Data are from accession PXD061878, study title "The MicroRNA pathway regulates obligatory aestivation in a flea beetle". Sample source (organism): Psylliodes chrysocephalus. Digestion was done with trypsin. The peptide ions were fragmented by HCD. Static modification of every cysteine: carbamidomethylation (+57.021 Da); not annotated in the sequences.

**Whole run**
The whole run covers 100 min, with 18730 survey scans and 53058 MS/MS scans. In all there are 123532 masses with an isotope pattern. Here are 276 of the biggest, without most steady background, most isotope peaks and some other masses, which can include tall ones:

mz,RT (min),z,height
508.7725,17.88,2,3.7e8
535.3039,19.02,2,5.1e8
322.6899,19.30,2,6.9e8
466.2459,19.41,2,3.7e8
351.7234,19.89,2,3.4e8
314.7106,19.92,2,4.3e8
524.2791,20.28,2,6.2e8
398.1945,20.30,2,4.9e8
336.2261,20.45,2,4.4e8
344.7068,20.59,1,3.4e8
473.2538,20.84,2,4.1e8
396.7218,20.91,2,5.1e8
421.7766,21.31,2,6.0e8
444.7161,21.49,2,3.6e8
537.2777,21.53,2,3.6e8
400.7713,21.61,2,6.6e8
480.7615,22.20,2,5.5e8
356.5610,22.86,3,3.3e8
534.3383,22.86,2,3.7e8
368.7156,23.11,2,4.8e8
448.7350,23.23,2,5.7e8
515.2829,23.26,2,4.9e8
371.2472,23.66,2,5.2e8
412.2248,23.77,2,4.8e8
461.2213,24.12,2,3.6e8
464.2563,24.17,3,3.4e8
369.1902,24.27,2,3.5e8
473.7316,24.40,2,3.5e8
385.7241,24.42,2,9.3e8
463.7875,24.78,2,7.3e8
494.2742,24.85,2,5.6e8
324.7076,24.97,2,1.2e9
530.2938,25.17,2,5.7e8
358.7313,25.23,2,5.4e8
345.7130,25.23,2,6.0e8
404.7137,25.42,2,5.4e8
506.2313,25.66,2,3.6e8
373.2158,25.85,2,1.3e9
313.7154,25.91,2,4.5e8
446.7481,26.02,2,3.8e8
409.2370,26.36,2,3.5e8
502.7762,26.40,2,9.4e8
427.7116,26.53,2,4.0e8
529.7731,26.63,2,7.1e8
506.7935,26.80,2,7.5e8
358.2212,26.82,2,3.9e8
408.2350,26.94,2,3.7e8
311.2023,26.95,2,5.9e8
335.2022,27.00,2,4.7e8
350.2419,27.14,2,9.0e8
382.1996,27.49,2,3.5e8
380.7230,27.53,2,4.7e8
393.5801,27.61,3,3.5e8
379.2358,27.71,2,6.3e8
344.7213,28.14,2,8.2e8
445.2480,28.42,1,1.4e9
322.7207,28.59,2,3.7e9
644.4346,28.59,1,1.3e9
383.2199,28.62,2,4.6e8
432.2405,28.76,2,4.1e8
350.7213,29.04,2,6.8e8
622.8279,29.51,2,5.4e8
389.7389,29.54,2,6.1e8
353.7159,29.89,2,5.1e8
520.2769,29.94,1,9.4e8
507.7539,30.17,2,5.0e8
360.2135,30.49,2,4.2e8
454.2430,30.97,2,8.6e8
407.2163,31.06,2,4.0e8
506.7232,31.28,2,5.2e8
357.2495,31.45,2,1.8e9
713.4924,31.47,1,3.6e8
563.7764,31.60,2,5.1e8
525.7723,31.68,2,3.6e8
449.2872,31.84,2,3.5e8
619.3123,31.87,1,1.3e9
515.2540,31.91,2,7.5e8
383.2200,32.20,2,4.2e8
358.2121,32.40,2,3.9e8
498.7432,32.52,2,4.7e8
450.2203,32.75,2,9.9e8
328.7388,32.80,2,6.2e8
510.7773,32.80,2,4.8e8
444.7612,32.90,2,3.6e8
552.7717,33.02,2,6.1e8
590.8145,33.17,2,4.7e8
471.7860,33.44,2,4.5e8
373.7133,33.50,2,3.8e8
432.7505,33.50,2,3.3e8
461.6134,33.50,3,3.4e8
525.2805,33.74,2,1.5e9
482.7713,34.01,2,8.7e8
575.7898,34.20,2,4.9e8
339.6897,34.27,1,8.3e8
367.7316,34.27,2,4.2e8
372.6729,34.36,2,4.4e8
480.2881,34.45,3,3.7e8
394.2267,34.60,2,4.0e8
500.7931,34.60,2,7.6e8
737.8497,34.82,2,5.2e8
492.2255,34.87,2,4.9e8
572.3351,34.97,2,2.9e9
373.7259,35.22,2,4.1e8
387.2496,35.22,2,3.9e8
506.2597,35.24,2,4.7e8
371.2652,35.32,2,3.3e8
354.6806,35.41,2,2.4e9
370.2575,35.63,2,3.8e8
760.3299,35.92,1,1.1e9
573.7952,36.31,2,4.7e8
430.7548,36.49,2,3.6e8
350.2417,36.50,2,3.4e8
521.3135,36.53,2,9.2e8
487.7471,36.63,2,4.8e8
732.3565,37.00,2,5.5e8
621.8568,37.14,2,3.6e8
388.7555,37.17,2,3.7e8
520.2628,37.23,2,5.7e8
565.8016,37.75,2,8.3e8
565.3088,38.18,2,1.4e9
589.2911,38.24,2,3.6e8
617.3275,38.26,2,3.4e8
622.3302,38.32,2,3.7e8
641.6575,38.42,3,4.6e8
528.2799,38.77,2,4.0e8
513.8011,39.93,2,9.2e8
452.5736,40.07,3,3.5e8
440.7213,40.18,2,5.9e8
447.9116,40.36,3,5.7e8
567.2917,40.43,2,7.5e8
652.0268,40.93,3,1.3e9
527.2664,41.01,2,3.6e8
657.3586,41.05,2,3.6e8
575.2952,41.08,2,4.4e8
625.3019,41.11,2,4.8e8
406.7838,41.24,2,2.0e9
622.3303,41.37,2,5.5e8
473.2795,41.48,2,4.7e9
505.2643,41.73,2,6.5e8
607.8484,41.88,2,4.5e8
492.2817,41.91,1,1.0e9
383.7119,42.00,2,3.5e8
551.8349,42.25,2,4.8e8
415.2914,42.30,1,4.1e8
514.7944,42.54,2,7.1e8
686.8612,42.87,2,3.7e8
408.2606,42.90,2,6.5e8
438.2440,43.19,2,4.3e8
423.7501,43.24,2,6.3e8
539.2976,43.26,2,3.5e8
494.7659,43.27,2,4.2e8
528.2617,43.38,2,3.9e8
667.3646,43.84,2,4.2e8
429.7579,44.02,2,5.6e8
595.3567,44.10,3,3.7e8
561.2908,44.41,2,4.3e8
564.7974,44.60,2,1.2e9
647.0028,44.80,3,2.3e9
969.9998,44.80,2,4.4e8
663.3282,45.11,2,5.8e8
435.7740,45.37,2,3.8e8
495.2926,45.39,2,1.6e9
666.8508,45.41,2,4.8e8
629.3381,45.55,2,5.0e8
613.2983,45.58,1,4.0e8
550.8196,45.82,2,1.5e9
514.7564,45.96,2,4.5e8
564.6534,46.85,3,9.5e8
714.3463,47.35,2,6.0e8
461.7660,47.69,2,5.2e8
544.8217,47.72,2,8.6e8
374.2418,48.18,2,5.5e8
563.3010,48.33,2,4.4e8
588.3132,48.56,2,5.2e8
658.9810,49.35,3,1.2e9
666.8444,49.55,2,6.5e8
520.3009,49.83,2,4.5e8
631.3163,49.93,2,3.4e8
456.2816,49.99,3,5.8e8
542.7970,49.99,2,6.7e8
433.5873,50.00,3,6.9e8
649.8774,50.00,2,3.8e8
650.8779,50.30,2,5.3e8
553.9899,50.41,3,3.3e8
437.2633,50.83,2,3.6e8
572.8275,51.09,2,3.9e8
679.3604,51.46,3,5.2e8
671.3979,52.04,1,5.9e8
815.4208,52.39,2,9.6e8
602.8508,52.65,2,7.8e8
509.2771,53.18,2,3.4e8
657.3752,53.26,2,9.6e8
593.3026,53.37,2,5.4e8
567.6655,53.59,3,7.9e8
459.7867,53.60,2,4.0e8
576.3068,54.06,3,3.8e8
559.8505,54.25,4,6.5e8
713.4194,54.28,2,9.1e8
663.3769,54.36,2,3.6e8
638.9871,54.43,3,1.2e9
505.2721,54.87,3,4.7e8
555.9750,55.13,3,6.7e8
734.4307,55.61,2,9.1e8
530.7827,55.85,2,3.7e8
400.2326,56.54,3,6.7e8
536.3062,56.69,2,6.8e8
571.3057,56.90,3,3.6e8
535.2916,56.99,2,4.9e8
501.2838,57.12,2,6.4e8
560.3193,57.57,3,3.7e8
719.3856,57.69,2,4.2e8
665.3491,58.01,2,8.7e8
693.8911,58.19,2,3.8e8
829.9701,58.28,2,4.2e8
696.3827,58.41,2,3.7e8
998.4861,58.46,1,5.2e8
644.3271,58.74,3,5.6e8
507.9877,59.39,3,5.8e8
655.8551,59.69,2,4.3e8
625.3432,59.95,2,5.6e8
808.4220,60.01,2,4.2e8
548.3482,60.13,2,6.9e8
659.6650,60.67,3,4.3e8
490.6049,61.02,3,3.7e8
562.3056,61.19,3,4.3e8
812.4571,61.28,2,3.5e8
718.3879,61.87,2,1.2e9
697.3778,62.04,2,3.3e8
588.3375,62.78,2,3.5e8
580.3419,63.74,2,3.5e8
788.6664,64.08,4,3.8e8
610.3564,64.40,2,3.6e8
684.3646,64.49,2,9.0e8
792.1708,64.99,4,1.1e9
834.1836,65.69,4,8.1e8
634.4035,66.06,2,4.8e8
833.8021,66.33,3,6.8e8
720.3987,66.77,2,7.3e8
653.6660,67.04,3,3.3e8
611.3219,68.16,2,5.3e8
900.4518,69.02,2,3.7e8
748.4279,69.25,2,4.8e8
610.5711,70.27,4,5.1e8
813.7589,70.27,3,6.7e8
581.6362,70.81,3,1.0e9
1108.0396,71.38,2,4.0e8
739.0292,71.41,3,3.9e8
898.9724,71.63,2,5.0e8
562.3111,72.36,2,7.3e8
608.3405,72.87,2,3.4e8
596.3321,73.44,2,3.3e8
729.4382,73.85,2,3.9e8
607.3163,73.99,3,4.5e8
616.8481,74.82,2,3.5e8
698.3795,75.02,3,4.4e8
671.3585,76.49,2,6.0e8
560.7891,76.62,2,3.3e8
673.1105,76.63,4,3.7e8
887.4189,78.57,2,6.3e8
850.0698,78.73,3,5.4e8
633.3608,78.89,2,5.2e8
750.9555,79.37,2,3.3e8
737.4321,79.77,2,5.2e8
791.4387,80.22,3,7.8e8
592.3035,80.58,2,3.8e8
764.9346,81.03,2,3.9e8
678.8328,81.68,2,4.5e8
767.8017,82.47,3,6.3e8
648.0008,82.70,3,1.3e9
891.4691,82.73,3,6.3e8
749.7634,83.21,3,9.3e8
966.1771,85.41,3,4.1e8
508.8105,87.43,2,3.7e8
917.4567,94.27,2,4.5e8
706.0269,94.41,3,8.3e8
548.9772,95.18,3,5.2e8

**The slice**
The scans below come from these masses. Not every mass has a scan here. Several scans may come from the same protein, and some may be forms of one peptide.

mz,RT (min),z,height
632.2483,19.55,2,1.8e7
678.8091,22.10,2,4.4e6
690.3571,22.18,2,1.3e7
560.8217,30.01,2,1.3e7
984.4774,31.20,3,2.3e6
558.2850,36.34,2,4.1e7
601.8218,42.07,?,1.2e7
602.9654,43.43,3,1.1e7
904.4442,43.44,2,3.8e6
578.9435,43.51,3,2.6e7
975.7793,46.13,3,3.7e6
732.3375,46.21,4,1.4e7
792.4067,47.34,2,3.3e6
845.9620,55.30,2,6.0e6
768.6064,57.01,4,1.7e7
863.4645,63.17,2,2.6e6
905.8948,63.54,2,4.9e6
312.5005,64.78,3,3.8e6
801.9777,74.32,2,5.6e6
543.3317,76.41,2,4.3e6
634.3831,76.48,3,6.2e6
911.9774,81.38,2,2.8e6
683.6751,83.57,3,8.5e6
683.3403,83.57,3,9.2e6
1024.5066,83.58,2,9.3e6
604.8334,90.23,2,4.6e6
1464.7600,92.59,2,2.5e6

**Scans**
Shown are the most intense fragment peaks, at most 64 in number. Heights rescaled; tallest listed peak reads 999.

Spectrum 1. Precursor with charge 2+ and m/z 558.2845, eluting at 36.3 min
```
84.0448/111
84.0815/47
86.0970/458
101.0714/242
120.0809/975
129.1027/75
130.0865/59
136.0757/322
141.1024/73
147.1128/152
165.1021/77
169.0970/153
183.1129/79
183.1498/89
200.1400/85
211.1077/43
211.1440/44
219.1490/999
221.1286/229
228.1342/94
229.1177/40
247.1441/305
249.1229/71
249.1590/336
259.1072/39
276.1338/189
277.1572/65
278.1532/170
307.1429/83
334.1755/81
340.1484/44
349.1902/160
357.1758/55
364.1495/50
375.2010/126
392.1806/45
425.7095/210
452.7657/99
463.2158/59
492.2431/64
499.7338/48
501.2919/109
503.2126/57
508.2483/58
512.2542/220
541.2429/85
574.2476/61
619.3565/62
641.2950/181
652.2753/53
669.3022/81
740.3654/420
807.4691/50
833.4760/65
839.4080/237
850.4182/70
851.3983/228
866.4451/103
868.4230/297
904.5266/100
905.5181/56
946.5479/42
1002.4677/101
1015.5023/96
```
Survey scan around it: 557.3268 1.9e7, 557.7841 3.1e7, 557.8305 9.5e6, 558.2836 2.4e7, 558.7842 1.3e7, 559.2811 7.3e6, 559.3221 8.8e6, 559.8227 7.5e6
Shortlist: {"IYGIQSFCK": 0.90}
From: GrpE protein homolog (PSYICH_LOCUS11710, A0A9P0D754)
Annotation:
120.0809 immonium F
86.0970 immonium L/I
249.1590 a2
136.0757 immonium Y
101.0714 immonium Q
839.4080 y7
147.1128 y1
84.0448 immonium Q-NH3
1002.4677 y8
541.2429 y4
307.1429 y2
669.3022 y5
334.1755 b3
129.1027 y1-H2O
277.1572 b2
130.0865 y1-NH3
652.2753 y5-NH3
84.0815 immonium K-NH3
Another precursor seems to contribute: VFQVEYAMK/2 at m/z 557.78, with b2 247.1441, y2 278.1532, y3 349.1902, b3 375.2010, y4 512.2542, y5 641.2950, y6 740.3654, y7 868.4230

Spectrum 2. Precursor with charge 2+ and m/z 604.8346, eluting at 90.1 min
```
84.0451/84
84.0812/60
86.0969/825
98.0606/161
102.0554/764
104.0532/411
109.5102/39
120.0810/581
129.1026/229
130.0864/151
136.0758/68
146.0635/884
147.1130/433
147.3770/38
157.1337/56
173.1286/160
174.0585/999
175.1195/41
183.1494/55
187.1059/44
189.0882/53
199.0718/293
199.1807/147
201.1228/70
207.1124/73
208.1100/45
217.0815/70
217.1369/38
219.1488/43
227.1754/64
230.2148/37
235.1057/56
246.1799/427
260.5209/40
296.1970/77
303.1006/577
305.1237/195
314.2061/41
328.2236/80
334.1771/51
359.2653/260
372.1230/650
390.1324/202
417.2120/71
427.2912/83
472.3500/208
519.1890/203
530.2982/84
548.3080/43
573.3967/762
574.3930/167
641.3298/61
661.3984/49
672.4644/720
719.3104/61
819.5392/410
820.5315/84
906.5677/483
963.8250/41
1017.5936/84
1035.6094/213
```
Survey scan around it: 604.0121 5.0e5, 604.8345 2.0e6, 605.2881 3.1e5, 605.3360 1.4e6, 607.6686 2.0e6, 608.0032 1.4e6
Shortlist: {"[Acetyl]-MESFVTLIVK": 0.99}
From: Ubiquitin-like domain-containing protein (PSYICH_LOCUS3938, A0A9P0CQX5)
Annotation:
174.0585 b1
146.0635 a1
86.0969 immonium L/I
102.0554 immonium E
573.3967 y5
672.4644 y6
372.1230 b3-H2O
120.0810 immonium F
303.1006 b2
906.5677 y8
147.1130 y1
246.1799 y2
104.0532 immonium M
819.5392 y7
199.0718 int. ES-H2O
359.2653 y3
129.1026 y1-H2O
1035.6094 y9
472.3500 y4
519.1890 b4-H2O
390.1324 b3
173.1286 int. VT-CO
130.0864 y1-NH3
199.1807 int. LI-CO
84.0451 immonium E-H2O
1017.5936 y9-H2O
427.2912 int. VTLI
328.2236 y6-NH3^2
296.1970 int. VTL-H2O
207.1124 int. SF-CO
201.1228 int. VT
217.0815 int. ES
227.1754 int. LI
719.3104 b6-H2O
84.0812 immonium K-NH3
235.1057 int. SF
189.0882 int. ES-CO
334.1771 int. SFV
314.2061 int. VTL

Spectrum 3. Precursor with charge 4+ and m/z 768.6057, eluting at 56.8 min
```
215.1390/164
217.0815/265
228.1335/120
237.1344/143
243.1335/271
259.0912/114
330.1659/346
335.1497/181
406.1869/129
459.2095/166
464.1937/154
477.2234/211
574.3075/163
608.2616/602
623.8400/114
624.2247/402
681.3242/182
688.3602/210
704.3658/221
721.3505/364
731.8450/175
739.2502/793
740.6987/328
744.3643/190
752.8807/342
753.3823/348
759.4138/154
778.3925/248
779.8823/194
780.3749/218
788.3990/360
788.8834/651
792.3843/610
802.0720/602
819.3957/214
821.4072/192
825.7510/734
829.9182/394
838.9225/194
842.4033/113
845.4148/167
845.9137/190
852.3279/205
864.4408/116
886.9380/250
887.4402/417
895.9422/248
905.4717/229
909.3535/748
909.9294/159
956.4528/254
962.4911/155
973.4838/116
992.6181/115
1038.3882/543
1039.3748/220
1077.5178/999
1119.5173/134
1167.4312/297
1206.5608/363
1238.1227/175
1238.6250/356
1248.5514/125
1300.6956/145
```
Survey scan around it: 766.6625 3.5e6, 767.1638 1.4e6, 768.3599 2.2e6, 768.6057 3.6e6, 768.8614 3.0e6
Shortlist: unknown
Seems to contain ions of: QFVHIASHNIVEEATNLEEGLDCECR/4 at m/z 768.35, with y2 335.1497, y3 464.1937, y4 624.2247, y5 739.2502, y6 852.3279, y7 909.3535

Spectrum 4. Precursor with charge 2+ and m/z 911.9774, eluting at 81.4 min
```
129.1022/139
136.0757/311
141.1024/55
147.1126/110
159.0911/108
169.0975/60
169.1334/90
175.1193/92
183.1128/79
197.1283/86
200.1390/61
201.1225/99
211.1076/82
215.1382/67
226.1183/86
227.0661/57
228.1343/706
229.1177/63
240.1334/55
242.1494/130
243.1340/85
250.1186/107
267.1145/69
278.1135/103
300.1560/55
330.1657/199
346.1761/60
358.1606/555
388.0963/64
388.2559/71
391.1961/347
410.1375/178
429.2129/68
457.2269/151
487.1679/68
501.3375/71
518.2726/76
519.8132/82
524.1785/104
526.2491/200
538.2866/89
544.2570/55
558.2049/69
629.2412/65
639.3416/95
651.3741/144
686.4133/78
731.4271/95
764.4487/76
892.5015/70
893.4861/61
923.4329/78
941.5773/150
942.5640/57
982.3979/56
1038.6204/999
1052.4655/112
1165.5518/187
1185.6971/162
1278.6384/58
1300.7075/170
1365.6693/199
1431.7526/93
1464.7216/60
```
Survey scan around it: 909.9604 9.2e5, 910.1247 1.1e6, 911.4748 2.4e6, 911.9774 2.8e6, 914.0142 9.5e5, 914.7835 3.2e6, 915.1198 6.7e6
Shortlist: not identified

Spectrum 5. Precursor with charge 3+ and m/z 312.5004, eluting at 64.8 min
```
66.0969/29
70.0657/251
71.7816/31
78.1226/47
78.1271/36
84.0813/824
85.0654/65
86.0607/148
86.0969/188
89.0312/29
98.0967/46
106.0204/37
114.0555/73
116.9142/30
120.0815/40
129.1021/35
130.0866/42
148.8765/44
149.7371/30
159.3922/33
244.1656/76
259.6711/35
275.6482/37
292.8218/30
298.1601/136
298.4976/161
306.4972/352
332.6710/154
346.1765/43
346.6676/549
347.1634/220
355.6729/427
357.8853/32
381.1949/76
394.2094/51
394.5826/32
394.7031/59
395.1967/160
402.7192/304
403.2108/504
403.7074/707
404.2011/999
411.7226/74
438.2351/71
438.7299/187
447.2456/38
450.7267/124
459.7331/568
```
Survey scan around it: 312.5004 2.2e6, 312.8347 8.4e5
Shortlist: not identified

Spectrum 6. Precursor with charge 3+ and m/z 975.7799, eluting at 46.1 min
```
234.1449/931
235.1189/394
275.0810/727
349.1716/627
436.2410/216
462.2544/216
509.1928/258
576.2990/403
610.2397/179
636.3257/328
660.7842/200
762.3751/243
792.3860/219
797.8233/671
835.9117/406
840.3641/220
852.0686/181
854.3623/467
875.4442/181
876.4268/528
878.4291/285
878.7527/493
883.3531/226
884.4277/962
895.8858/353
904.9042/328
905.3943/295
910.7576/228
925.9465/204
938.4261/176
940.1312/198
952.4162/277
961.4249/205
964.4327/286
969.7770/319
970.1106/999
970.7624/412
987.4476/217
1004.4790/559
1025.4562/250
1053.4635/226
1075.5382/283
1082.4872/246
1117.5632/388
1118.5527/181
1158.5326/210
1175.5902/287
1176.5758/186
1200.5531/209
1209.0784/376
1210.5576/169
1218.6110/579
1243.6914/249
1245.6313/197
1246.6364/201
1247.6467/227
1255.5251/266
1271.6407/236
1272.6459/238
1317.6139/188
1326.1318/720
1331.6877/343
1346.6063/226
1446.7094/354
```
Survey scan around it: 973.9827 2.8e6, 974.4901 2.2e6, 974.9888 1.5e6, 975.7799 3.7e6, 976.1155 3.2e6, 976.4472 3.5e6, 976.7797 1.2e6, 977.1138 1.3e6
Shortlist: {"NCPHTCIGISDSHDLTLQNWNIDSK": 0.99}
From: endo-polygalacturonase (PSYICH_LOCUS5657, A0A9P0CN80)
Annotation:
970.1106 parent-NH3^3
884.4277 y15-H2O^2
234.1449 y2
275.0810 b2
1326.1318 y23^2
797.8233 b14^2
349.1716 y3
1218.6110 y10
1004.4790 y8
876.4268 y7
854.3623 b15^2
835.9117 y14^2
576.2990 y5
235.1189 int. PH
1117.5632 y9
1209.0784 y21^2
1446.7094 y12
895.8858 b16-H2O^2
1331.6877 y11
904.9042 b16^2
969.7770 parent-H2O^3
952.4162 b17-H2O^2
1255.5251 b11
509.1928 b4
1025.4562 b18^2
1082.4872 b19^2
762.3751 y6
1346.6063 b23^2
883.3531 b7
1053.4635 b9
792.3860 y13^2
987.4476 y8-NH3
462.2544 y4
1158.5326 y20^2
1200.5531 y21-NH3^2
961.4249 b17^2
1317.6139 y23-NH3^2
852.0686 y22^3
610.2397 b5

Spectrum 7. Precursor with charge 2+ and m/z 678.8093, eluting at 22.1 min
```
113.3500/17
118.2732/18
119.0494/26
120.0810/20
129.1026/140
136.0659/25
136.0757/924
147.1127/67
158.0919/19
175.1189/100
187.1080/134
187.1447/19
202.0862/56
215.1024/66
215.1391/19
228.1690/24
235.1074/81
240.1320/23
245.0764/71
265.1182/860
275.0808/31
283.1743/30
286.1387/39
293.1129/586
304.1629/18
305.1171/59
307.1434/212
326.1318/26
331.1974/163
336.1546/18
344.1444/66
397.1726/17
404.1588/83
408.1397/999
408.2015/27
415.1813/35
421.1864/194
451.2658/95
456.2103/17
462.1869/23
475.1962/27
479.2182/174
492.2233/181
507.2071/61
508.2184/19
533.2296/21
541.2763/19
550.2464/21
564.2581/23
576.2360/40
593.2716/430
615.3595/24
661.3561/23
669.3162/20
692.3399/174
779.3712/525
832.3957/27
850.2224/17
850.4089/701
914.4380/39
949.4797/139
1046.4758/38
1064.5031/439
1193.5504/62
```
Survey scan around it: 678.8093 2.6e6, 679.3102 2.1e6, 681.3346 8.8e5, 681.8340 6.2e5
Shortlist: {"YEDVASVTANCK": 0.99}
From: endo-polygalacturonase (PSYICH_LOCUS5657, A0A9P0CN80)
Annotation:
408.1397 b3
136.0757 immonium Y
265.1182 a2
850.4089 y8
293.1129 b2
779.3712 y7
1064.5031 y10
593.2716 y5
307.1434 y2
421.1864 y3
492.2233 y4
692.3399 y6
129.1026 y1-H2O
949.4797 y9
187.1080 int. SV
404.1588 y3-NH3
245.0764 int. ED
147.1127 y1
344.1444 int. EDV
215.1024 int. DV
1193.5504 y11
507.2071 b4
286.1387 int. DVA
415.1813 int. EDVA
275.0808 int. NC
832.3957 y8-H2O
475.1962 y4-NH3
326.1318 int. EDV-H2O

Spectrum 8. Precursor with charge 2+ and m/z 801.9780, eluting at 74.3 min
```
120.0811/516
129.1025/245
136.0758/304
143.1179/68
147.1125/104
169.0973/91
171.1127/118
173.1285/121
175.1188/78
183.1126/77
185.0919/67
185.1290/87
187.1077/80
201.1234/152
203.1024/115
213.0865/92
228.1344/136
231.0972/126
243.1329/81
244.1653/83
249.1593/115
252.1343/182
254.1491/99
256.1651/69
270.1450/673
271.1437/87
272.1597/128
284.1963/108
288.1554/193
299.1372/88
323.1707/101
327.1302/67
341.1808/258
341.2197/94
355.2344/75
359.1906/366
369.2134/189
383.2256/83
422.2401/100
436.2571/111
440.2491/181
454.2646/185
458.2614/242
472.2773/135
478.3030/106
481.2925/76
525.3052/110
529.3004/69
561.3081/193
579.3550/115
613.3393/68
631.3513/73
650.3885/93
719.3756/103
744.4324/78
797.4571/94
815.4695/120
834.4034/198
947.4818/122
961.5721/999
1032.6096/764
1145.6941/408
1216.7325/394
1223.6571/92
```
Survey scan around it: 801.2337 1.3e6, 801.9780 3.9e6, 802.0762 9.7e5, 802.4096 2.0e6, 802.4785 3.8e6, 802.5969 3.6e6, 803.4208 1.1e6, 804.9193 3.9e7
Shortlist: {"ISSVAIAPTLATFLAK": 0.75, "none of these": 0.25}
Annotation:
961.5721 y9
1032.6096 y10
270.1450 b3-H2O
120.0811 immonium F
1145.6941 y11
1216.7325 y12
129.1025 y1-H2O
458.2614 b5
288.1554 b3
369.2134 b4-H2O
440.2491 b5-H2O
201.1234 b2
173.1285 a2
171.1127 int. VA
579.3550 y5
284.1963 int. VAI
478.3030 y4
147.1125 y1
650.3885 y6
169.0973 int. AP
185.1290 int. AI
187.1077 int. SV
183.1126 b2-H2O
481.2925 y9^2
355.2344 int. VAIA
256.1651 int. AIA
143.1179 int. VA-CO

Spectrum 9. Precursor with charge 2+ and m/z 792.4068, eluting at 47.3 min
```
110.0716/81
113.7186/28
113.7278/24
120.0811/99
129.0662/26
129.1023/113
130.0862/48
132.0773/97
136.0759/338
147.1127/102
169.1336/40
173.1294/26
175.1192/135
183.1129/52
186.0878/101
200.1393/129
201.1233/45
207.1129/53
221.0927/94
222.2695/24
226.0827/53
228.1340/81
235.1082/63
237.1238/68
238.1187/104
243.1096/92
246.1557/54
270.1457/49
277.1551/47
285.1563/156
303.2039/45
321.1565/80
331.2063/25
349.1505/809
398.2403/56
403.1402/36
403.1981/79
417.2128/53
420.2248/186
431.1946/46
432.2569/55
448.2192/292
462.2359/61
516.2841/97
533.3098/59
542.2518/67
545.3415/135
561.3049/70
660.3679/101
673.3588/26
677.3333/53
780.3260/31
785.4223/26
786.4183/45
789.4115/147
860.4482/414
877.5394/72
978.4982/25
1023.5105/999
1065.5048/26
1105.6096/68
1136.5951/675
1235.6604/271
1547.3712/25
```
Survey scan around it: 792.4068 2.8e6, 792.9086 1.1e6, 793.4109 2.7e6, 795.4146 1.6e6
Shortlist: {"YGQVIYAEDITGVR": 0.99}
From: Integrin alpha-2 domain-containing protein (PSYICH_LOCUS5128, A0A9P0CIW9)
Annotation:
1023.5105 y9
349.1505 b3
1136.5951 y10
860.4482 y8
136.0759 immonium Y
448.2192 b4
1235.6604 y11
420.2248 a4
285.1563 int. GQV
789.4115 y7
545.3415 y5
175.1192 y1
200.1393 int. QV-CO
186.0878 int. GQ
660.3679 y6
221.0927 b2
228.1340 int. QV
321.1565 a3
561.3049 b5
235.1082 int. YA
533.3098 a5
398.2403 int. GQVI
432.2569 y4
207.1129 int. YA-CO
277.1551 int. IY
431.1946 b4-NH3
673.3588 y12-H2O^2
331.2063 y3

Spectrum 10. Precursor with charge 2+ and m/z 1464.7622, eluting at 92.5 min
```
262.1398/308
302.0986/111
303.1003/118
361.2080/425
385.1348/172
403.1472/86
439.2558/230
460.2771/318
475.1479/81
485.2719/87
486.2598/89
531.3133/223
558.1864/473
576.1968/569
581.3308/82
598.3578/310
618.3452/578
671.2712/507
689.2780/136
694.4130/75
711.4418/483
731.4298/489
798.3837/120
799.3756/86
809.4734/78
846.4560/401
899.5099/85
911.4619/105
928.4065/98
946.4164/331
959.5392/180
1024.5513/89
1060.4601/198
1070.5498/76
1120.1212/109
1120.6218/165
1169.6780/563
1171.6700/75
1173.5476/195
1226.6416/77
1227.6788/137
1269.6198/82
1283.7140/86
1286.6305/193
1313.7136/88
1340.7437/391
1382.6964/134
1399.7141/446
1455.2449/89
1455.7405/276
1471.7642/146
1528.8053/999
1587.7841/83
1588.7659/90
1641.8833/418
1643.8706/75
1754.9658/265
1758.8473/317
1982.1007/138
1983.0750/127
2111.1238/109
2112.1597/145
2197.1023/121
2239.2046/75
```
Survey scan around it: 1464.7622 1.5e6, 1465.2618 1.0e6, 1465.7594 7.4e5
Shortlist: unidentified

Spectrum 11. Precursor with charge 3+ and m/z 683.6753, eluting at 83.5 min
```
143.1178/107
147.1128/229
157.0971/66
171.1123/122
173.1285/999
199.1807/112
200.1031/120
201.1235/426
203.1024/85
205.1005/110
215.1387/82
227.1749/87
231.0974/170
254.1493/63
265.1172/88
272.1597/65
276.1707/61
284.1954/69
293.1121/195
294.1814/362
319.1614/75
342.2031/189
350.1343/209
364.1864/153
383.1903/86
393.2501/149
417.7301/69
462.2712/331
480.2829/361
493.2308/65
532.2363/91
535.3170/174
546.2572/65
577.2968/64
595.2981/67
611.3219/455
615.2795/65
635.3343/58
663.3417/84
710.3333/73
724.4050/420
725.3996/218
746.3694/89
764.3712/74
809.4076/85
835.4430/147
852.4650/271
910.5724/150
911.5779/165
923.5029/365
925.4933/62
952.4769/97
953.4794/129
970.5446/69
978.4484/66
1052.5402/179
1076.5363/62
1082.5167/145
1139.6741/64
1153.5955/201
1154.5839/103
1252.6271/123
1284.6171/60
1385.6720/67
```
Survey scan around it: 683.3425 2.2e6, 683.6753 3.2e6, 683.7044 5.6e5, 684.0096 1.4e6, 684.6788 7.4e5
Shortlist: {"SLYEGLTMTEAQLMSVFK picked at isotope +1": 0.99}
From: GrpE protein homolog (PSYICH_LOCUS11710, A0A9P0D754)
Annotation:
173.1285 a2
611.3219 y5
201.1235 b2
724.4050 y6
923.5029 y8
294.1814 y2
480.2829 y4
462.2712 y4-H2O
852.4650 y7
147.1128 y1
350.1343 int. YEG
1153.5955 y10
293.1121 int. YE
1052.5402 y9
231.0974 int. TE
364.1864 b3
393.2501 y3
835.4430 y7-NH3
171.1123 int. GL
200.1031 int. AQ
143.1178 int. GL-CO
532.2363 b5-H2O
746.3694 b7-H2O
265.1172 int. YE-CO
203.1024 int. TE-CO
663.3417 b6
215.1387 int. LT
417.7301 y7-H2O^2
1385.6720 y12
978.4484 b9-H2O
272.1597 int. GLT
493.2308 b4
577.2968 y10^2
254.1493 int. GLT-H2O
276.1707 y2-H2O
1284.6171 y11

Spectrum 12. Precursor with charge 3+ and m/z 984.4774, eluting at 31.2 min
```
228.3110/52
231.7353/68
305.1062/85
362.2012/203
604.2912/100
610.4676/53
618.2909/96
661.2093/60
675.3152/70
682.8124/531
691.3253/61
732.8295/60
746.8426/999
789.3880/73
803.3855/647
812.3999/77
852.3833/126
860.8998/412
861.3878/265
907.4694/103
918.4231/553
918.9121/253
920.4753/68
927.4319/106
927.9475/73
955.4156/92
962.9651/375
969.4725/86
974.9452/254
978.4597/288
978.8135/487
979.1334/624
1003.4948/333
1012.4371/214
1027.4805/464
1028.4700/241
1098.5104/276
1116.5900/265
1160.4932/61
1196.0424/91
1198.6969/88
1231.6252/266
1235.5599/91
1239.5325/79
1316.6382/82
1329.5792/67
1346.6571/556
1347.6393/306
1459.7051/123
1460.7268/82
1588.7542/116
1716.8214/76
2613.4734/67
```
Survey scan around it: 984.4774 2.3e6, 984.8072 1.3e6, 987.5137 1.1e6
Shortlist: unknown

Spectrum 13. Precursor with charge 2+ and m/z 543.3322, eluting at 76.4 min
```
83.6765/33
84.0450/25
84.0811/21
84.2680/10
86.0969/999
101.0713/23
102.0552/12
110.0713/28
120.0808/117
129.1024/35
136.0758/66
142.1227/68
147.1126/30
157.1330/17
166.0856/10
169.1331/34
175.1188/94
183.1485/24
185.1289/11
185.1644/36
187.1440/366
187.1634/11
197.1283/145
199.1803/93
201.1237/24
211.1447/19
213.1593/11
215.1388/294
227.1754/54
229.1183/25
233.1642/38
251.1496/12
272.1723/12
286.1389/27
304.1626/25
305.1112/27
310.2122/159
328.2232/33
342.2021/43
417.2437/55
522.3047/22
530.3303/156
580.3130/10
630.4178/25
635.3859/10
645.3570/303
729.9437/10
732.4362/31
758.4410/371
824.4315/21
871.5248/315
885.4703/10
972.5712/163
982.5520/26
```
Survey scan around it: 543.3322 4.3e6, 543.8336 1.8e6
Shortlist: {"ITILDLIER": 0.99}
From: MMS19 nucleotide excision repair protein (PSYICH_LOCUS12695, A0A9P0GI09)
Annotation:
86.0969 immonium L/I
758.4410 y6
187.1440 a2
871.5248 y7
645.3570 y5
215.1388 b2
972.5712 y8
310.2122 b3-H2O
530.3303 y4
197.1283 b2-H2O
175.1188 y1
199.1803 int. IL-CO
417.2437 y3
227.1754 int. IL
342.2021 int. ILD
328.2232 b3
84.0450 immonium E-H2O
304.1626 y2
229.1183 int. LD
201.1237 int. LD-CO
102.0552 immonium E

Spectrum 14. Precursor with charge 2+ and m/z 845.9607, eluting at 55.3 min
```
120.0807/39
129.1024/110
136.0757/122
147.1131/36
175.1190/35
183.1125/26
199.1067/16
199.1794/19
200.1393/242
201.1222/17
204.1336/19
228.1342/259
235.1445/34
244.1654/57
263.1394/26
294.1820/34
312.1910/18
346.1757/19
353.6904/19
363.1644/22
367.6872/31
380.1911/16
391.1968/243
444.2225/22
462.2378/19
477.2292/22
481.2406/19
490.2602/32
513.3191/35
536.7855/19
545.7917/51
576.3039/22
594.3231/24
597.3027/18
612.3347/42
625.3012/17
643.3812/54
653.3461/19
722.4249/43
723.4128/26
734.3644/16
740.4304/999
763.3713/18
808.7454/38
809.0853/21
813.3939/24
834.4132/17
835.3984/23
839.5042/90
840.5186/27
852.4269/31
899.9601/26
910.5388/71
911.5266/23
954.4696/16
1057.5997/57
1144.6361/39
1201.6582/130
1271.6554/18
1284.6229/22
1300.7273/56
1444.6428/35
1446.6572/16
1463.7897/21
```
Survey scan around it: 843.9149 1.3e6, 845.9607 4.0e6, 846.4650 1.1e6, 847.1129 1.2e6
Shortlist: {"NIYVGSFAVPPGQTLK": 0.99}
From: endo-polygalacturonase (PSYICH_LOCUS5657, A0A9P0CN80)
Annotation:
740.4304 y7
228.1342 b2
391.1968 b3
200.1393 a2
1201.6582 y12
136.0757 immonium Y
129.1024 y1-H2O
839.5042 y8
910.5388 y9
1057.5997 y10
1300.7273 y13
643.3812 y6
722.4249 y7-H2O
1144.6361 y11
120.0807 immonium F
147.1131 y1
235.1445 int. YV-CO
294.1820 int. VPP
490.2602 b4
852.4269 b8
263.1394 int. YV
594.3231 int. PPGQTL
835.3984 b8-NH3
363.1644 int. GSFA
1463.7897 y14
481.2406 int. PPGQT
763.3713 b7-H2O
834.4132 b8-H2O
380.1911 int. PPGQ

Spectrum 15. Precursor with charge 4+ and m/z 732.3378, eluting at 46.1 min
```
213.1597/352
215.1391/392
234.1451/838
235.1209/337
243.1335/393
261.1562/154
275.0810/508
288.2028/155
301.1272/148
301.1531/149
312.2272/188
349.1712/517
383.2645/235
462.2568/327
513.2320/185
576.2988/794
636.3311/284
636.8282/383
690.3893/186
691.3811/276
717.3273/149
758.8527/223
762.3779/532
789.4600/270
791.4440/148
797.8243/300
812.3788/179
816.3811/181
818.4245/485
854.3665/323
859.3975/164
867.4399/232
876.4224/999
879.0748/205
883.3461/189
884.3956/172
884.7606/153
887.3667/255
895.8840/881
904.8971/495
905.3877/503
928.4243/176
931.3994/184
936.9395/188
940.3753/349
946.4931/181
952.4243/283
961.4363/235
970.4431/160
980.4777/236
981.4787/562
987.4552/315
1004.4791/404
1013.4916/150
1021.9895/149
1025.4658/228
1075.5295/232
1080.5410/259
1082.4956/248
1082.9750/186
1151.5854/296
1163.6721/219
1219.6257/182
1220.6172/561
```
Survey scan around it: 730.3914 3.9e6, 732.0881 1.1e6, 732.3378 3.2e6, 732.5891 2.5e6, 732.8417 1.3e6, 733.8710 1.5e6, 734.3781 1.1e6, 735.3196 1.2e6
Shortlist: {"NCPHTCIGISDSHDLTLQNWNIDSK picked at isotope +1": 0.99}
From: endo-polygalacturonase (PSYICH_LOCUS5657, A0A9P0CN80)
Annotation:
876.4224 y7
895.8840 b16-H2O^2
234.1451 y2
576.2988 y5
762.3779 y6
349.1712 y3
275.0810 b2
904.8971 b16^2
1004.4791 y8
215.1391 int. LT
940.3753 b8
235.1209 int. PH
462.2568 y4
854.3665 b15^2
987.4552 y8-NH3
797.8243 b14^2
952.4243 b17-H2O^2
961.4363 b17^2
1025.4658 b18^2
883.3461 b7
936.9395 y16^2
928.4243 y16-NH3^2
859.3975 y7-NH3
1021.9895 y18^2
301.1272 int. NW

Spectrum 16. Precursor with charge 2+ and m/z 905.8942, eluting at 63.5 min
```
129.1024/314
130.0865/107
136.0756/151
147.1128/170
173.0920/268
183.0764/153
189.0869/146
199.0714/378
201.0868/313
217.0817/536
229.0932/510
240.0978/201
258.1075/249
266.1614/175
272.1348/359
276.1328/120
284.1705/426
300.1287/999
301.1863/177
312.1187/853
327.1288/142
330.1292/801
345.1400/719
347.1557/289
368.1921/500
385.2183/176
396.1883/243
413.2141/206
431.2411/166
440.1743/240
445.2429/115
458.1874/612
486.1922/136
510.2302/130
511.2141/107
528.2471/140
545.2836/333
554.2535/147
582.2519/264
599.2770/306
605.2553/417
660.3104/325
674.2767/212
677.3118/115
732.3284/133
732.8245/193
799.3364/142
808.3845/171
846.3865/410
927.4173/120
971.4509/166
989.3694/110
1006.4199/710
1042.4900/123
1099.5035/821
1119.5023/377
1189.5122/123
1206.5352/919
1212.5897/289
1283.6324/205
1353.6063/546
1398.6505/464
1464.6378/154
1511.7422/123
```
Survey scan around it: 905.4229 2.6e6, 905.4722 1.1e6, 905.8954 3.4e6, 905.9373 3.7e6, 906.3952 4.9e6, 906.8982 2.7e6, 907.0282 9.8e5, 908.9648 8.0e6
Shortlist: {"[Acetyl]-ASEQFSLCWDNFHK": 0.99}
From: BTB domain-containing protein (PSYICH_LOCUS3740, A0A9P0G579)
Annotation:
1206.5352 y9
312.1187 b3-H2O
330.1292 b3
345.1400 int. SEQ
1006.4199 y7
458.1874 b4
1353.6063 y10
217.0817 int. SE
284.1705 y2
605.2553 b5
846.3865 y6
199.0714 int. SE-H2O
1119.5023 y8
545.2836 y4
660.3104 y5
129.1024 y1-H2O
201.0868 b2
173.0920 a2
258.1075 int. EQ
440.1743 b4-H2O
674.2767 b6-H2O
240.0978 int. EQ-H2O
732.8245 y11-NH3^2
266.1614 y2-H2O
147.1128 y1
431.2411 y3
1464.6378 y11-NH3
183.0764 b2-H2O
189.0869 int. SE-CO
327.1288 int. SEQ-H2O
732.3284 y11-H2O^2
1189.5122 y9-NH3
276.1328 int. QF
677.3118 y10^2
130.0865 y1-NH3

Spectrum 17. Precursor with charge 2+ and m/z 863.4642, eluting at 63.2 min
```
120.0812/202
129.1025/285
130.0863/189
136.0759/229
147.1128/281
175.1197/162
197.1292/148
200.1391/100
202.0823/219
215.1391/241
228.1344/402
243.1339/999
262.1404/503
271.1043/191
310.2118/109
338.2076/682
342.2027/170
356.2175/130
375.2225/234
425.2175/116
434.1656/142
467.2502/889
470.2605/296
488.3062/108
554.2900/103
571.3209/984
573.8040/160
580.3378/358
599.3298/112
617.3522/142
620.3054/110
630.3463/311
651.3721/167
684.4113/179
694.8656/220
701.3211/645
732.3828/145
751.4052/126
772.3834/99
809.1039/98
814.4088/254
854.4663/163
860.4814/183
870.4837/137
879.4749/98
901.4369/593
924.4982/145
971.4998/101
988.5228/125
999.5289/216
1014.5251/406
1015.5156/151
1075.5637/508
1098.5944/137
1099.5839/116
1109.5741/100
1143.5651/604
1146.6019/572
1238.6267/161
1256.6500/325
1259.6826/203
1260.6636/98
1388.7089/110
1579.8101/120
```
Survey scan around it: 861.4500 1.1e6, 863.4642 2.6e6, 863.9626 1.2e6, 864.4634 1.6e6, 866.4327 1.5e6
Shortlist: {"[Gln->pyro-Glu]-QIIELASQKDELLDK": 0.99}
From: GrpE protein homolog (PSYICH_LOCUS11710, A0A9P0D754)
Annotation:
243.1339 int. IE
467.2502 b4
338.2076 b3
1146.6019 y10
1075.5637 y9
262.1404 y2
580.3378 b5
630.3463 y11^2
129.1025 y1-H2O
147.1128 y1
215.1391 int. IE-CO
375.2225 y3
694.8656 y12^2
1259.6826 y11
130.0863 y1-NH3
860.4814 y7
342.2027 int. LLD
651.3721 b6
854.4663 parent-H2O^2
1238.6267 b11
573.8040 y10^2
197.1292 a2
732.3828 y6
617.3522 y5
356.2175 int. IIE
751.4052 y13^2
988.5228 y8
1579.8101 b14
1388.7089 y12
310.2118 a3
488.3062 y4
971.4998 y8-NH3
1109.5741 b10

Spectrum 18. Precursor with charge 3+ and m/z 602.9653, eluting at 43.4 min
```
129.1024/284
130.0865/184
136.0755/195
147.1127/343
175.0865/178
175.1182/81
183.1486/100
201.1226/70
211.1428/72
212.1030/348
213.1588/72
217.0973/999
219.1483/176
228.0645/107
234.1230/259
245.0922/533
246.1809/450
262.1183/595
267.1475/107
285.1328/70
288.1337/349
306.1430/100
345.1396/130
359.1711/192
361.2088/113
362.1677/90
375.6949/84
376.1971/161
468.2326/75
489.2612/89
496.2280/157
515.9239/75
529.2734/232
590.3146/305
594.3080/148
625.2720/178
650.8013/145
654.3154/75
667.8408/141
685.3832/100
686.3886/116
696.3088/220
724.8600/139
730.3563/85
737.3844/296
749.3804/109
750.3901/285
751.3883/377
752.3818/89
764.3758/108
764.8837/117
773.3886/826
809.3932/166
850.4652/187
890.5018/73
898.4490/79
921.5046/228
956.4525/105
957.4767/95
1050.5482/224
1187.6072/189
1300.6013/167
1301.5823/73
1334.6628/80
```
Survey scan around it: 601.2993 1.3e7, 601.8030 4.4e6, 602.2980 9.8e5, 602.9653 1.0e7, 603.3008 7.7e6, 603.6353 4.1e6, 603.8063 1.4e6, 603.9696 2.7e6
Shortlist: {"FNPNFHEALFTQDVK": 0.99}
From: GrpE protein homolog (PSYICH_LOCUS11710, A0A9P0D754)
Annotation:
773.3886 y13^2
262.1183 b2
245.0922 b2-NH3
246.1809 y2
212.1030 int. NP
147.1127 y1
590.3146 y5
737.3844 y6
129.1024 y1-H2O
234.1230 a2
921.5046 y8
1050.5482 y9
696.3088 int. PNFHEA
359.1711 b3
1187.6072 y10
850.4652 y7
130.0865 y1-NH3
625.2720 int. PNFHE
1300.6013 b11-H2O
496.2280 int. PNFH
594.3080 y10^2
667.8408 y11^2
724.8600 y12^2
345.1396 int. TQD
764.8837 y13-H2O^2 M+1
361.2088 y3
764.3758 y13-H2O^2
1334.6628 y11
285.1328 int. FH

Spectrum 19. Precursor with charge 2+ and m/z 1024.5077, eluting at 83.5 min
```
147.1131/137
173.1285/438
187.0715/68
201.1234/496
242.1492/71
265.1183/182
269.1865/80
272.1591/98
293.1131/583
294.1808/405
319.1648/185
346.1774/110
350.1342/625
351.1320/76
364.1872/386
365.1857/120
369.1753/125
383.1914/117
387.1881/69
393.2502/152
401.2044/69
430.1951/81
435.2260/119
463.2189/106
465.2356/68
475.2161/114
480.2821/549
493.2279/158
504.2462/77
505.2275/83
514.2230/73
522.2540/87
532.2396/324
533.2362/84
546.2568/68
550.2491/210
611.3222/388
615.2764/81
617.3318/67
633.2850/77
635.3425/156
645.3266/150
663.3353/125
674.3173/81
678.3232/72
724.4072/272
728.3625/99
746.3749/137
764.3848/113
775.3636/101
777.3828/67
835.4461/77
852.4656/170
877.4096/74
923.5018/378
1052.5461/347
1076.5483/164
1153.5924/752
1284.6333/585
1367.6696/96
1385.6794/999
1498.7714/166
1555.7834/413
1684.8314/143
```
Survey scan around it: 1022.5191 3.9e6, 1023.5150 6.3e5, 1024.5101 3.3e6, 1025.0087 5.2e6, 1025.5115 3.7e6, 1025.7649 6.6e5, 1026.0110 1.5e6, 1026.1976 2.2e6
Shortlist: {"SLYEGLTMTEAQLMSVFK": 0.99}
From: GrpE protein homolog (PSYICH_LOCUS11710, A0A9P0D754)
Annotation:
1385.6794 y12
1153.5924 y10
350.1342 int. YEG
1284.6333 y11
293.1131 int. YE
480.2821 y4
201.1234 b2
173.1285 a2
1555.7834 y14
294.1808 y2
611.3222 y5
364.1872 b3
923.5018 y8
1052.5461 y9
532.2396 b5-H2O
724.4072 y6
550.2491 b5
265.1183 int. YE-CO
852.4656 y7
1498.7714 y13
493.2279 b4
635.3425 a6
393.2502 y3
645.3266 b6-H2O
1684.8314 y15
746.3749 b7-H2O
147.1131 y1
663.3353 b6
475.2161 b4-H2O
764.3848 b7
346.1774 b3-H2O
463.2189 int. LYEG
272.1591 int. GLT
1367.6696 y12-H2O
522.2540 a5
430.1951 int. TEAQ
835.4461 y7-NH3
877.4096 b8-H2O
242.1492 int. QL
401.2044 int. EGLT
187.0715 int. EG
465.2356 a4

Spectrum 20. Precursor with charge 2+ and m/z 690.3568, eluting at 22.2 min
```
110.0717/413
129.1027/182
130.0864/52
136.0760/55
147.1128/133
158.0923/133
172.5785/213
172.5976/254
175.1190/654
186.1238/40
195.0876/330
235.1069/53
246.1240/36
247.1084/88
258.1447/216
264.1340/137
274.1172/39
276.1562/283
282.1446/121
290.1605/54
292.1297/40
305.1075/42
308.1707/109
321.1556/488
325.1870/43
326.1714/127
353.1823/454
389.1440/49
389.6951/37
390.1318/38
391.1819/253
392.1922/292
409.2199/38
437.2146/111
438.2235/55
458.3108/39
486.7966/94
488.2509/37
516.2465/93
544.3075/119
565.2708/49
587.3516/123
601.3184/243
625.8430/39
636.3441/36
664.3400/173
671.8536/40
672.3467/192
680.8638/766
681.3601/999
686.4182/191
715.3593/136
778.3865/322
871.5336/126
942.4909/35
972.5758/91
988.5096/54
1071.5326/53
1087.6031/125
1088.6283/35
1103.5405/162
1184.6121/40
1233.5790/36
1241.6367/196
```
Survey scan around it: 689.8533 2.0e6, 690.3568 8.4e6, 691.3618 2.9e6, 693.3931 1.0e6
Shortlist: {"HGLEQVNPIDEK picked at isotope +1": 0.99}
From: GrpE protein homolog (PSYICH_LOCUS11710, A0A9P0D754)
Annotation:
110.0717 immonium H
195.0876 b2
778.3865 b7
276.1562 y2
391.1819 y3
601.3184 y5
258.1447 y2-H2O
1241.6367 y11
129.1027 y1-H2O
664.3400 b6
1103.5405 b10
715.3593 y6
147.1128 y1
326.1714 int. PID
437.2146 b4
308.1707 b3
438.2235 b8^2
988.5096 b9
290.1605 b3-H2O
1071.5326 y9
130.0864 y1-NH3
565.2708 b5
325.1870 int. NPI
1184.6121 y10
409.2199 a4
389.6951 b7^2
636.3441 a6
942.4909 y8

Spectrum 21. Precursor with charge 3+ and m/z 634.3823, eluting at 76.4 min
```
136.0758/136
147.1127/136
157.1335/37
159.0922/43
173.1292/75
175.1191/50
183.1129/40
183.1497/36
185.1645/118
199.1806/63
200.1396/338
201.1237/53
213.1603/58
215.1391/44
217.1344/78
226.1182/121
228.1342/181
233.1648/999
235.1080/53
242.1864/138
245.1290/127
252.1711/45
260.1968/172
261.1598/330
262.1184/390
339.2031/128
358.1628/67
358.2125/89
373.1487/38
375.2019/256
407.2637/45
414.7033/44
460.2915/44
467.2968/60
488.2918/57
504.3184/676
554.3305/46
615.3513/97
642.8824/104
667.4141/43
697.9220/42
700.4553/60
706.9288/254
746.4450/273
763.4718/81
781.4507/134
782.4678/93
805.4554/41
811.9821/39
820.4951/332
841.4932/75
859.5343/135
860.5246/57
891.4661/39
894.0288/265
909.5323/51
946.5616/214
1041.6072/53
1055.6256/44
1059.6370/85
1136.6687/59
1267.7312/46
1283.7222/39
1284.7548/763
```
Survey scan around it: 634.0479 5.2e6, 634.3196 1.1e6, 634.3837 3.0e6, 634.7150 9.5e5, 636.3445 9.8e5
Shortlist: {"IFNIKPQLSLLEPFLK picked at isotope +1": 0.99}
From: MMS19 nucleotide excision repair protein (PSYICH_LOCUS12695, A0A9P0GI09)
Annotation:
233.1648 a2
1284.7548 y11
504.3184 y4
262.1184 int. FN
200.1396 int. NI-CO
820.4951 y14^2
261.1598 b2
746.4450 y6
894.0288 y15^2
375.2019 b3
706.9288 y12^2
946.5616 y8
228.1342 int. NI
260.1968 y2
242.1864 y2-H2O
147.1127 y1
859.5343 y7
339.2031 int. PQL
245.1290 int. PF
226.1182 int. PQ
642.8824 y11^2
615.3513 y5-H2O
358.2125 int. PFL
1059.6370 y9
763.4718 y13^2
217.1344 int. PF-CO
841.4932 b7
173.1292 int. LS-CO
467.2968 int. IKPQ
488.2918 b4
1041.6072 b9
201.1237 int. LS
1267.7312 y11-NH3
407.2637 y3
460.2915 a4
697.9220 y12-H2O^2
183.1129 int. LS-H2O

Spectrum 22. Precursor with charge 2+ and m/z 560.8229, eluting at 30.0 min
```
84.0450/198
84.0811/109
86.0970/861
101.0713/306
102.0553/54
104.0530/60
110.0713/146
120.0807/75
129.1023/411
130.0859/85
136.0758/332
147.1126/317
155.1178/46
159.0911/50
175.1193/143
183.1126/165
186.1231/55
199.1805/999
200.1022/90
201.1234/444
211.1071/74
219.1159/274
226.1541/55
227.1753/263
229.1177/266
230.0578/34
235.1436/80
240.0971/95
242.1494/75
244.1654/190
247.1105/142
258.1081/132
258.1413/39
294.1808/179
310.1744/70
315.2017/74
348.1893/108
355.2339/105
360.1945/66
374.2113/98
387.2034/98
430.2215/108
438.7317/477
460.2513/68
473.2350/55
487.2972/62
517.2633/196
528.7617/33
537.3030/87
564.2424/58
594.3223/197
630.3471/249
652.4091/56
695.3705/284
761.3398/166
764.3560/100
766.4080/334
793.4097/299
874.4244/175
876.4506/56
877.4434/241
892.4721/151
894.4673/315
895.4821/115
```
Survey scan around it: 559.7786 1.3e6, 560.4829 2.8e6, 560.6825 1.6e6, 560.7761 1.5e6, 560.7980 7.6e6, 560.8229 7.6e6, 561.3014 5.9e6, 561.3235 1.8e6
Shortlist: {"LIQATGGSVFK": 0.99}
From: endo-polygalacturonase (PSYICH_LOCUS5657, A0A9P0CN80)
Annotation:
199.1805 a2
86.0970 immonium L/I
438.7317 y9-H2O^2
129.1023 y1-H2O
766.4080 y8
147.1126 y1
894.4673 y9
101.0713 immonium Q
695.3705 y7
227.1753 b2
877.4434 y9-NH3
84.0450 immonium Q-NH3
594.3223 y6
294.1808 y2
84.0811 immonium K-NH3
348.1893 y7^2
355.2339 b3
200.1022 int. QA
537.3030 y5
130.0859 y1-NH3
242.1494 int. IQ
120.0807 immonium F
876.4506 y9-H2O

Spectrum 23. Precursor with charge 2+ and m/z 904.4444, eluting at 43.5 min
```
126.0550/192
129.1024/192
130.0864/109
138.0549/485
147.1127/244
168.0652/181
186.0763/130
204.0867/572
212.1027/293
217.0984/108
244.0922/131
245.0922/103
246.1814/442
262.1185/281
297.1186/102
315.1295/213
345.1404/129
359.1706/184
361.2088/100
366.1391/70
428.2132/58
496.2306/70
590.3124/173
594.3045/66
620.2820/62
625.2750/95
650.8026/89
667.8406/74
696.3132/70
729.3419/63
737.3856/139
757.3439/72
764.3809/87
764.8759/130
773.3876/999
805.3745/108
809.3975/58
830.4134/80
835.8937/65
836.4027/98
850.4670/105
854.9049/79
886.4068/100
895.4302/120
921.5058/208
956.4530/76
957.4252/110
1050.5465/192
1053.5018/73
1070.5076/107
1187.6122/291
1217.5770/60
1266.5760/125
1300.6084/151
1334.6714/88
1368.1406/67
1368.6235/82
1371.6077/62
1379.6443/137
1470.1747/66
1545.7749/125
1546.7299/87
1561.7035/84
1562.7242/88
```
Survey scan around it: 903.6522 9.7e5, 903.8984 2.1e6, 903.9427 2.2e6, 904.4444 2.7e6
Shortlist: {"FNPNFHEALFTQDVK picked at isotope +1": 0.99}
From: GrpE protein homolog (PSYICH_LOCUS11710, A0A9P0D754)
Annotation:
773.3876 y13^2
246.1814 y2
212.1027 int. NP
1187.6122 y10
262.1185 b2
147.1127 y1
921.5058 y8
129.1024 y1-H2O
1050.5465 y9
359.1706 b3
590.3124 y5
1300.6084 b11-H2O
737.3856 y6
244.0922 int. QD
764.8759 y13-NH3^2
345.1404 int. TQD
1545.7749 y13
895.4302 parent-NH3^2
957.4252 b8
130.0864 y1-NH3
1070.5076 b9
850.4670 y7
245.0922 b2-NH3
361.2088 y3
625.2750 int. PNFHE
650.8026 b11-H2O^2
1334.6714 y11
764.3809 y13-H2O^2
1561.7035 b13
830.4134 y14^2
667.8406 y11^2
757.3439 b6
496.2306 int. PNFH
696.3132 int. PNFHEA
594.3045 y10^2
729.3419 a6
620.2820 b5
1217.5770 b10

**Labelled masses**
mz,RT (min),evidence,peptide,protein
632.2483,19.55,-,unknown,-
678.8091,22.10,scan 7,YEDVASVTANCK,endo-polygalacturonase (A0A9P0CN80)
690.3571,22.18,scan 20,HGLEQVNPIDEK picked at isotope +1,GrpE protein homolog (A0A9P0D754)
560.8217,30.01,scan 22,LIQATGGSVFK,endo-polygalacturonase (A0A9P0CN80)
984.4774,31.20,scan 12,unknown,-
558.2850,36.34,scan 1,IYGIQSFCK,GrpE protein homolog (A0A9P0D754)
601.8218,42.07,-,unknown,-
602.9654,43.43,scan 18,FNPNFHEALFTQDVK,GrpE protein homolog (A0A9P0D754)
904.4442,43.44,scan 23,FNPNFHEALFTQDVK picked at isotope +1,GrpE protein homolog (A0A9P0D754)
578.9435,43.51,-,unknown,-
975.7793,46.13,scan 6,NCPHTCIGISDSHDLTLQNWNIDSK,endo-polygalacturonase (A0A9P0CN80)
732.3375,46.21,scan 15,NCPHTCIGISDSHDLTLQNWNIDSK picked at isotope +1,endo-polygalacturonase (A0A9P0CN80)
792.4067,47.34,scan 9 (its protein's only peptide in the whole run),YGQVIYAEDITGVR,Integrin alpha-2 domain-containing protein (A0A9P0CIW9) (rests on one peptide)
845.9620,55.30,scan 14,NIYVGSFAVPPGQTLK,endo-polygalacturonase (A0A9P0CN80)
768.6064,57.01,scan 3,unknown,-
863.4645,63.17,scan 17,[Gln->pyro-Glu]-QIIELASQKDELLDK,GrpE protein homolog (A0A9P0D754)
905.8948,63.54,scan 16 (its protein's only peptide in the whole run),[Acetyl]-ASEQFSLCWDNFHK,BTB domain-containing protein (A0A9P0G579) (rests on one peptide)
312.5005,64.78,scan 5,unknown,-
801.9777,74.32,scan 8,ISSVAIAPTLATFLAK (uncertain),-
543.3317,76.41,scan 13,ITILDLIER,MMS19 nucleotide excision repair protein (A0A9P0GI09)
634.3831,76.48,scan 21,IFNIKPQLSLLEPFLK picked at isotope +1,MMS19 nucleotide excision repair protein (A0A9P0GI09)
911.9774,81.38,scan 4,unknown,-
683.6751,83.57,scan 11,SLYEGLTMTEAQLMSVFK picked at isotope +1,GrpE protein homolog (A0A9P0D754)
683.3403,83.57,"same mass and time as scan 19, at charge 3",SLYEGLTMTEAQLMSVFK,GrpE protein homolog (A0A9P0D754)
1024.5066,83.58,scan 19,SLYEGLTMTEAQLMSVFK,GrpE protein homolog (A0A9P0D754)
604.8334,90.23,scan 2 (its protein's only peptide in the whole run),[Acetyl]-MESFVTLIVK,Ubiquitin-like domain-containing protein (A0A9P0CQX5) (rests on one peptide)
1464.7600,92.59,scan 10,unknown,-

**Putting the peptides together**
- Scans 1, 11, 17, 18, 19, 20 and 23: 5 peptides of GrpE protein homolog (PSYICH_LOCUS11710, A0A9P0D754). These scans cover residues 63-77, 101-109, 138-155 and 157-183 of its 214 residues.
- Scans 6, 7, 14, 15 and 22: 4 peptides of endo-polygalacturonase (PSYICH_LOCUS5657, A0A9P0CN80). These scans cover residues 37-48, 132-142, 328-343 and 427-451 of its 622 residues.
- Scans 13 and 21: 2 peptides of MMS19 nucleotide excision repair protein (PSYICH_LOCUS12695, A0A9P0GI09). These scans cover residues 34-42 and 499-514 of its 942 residues.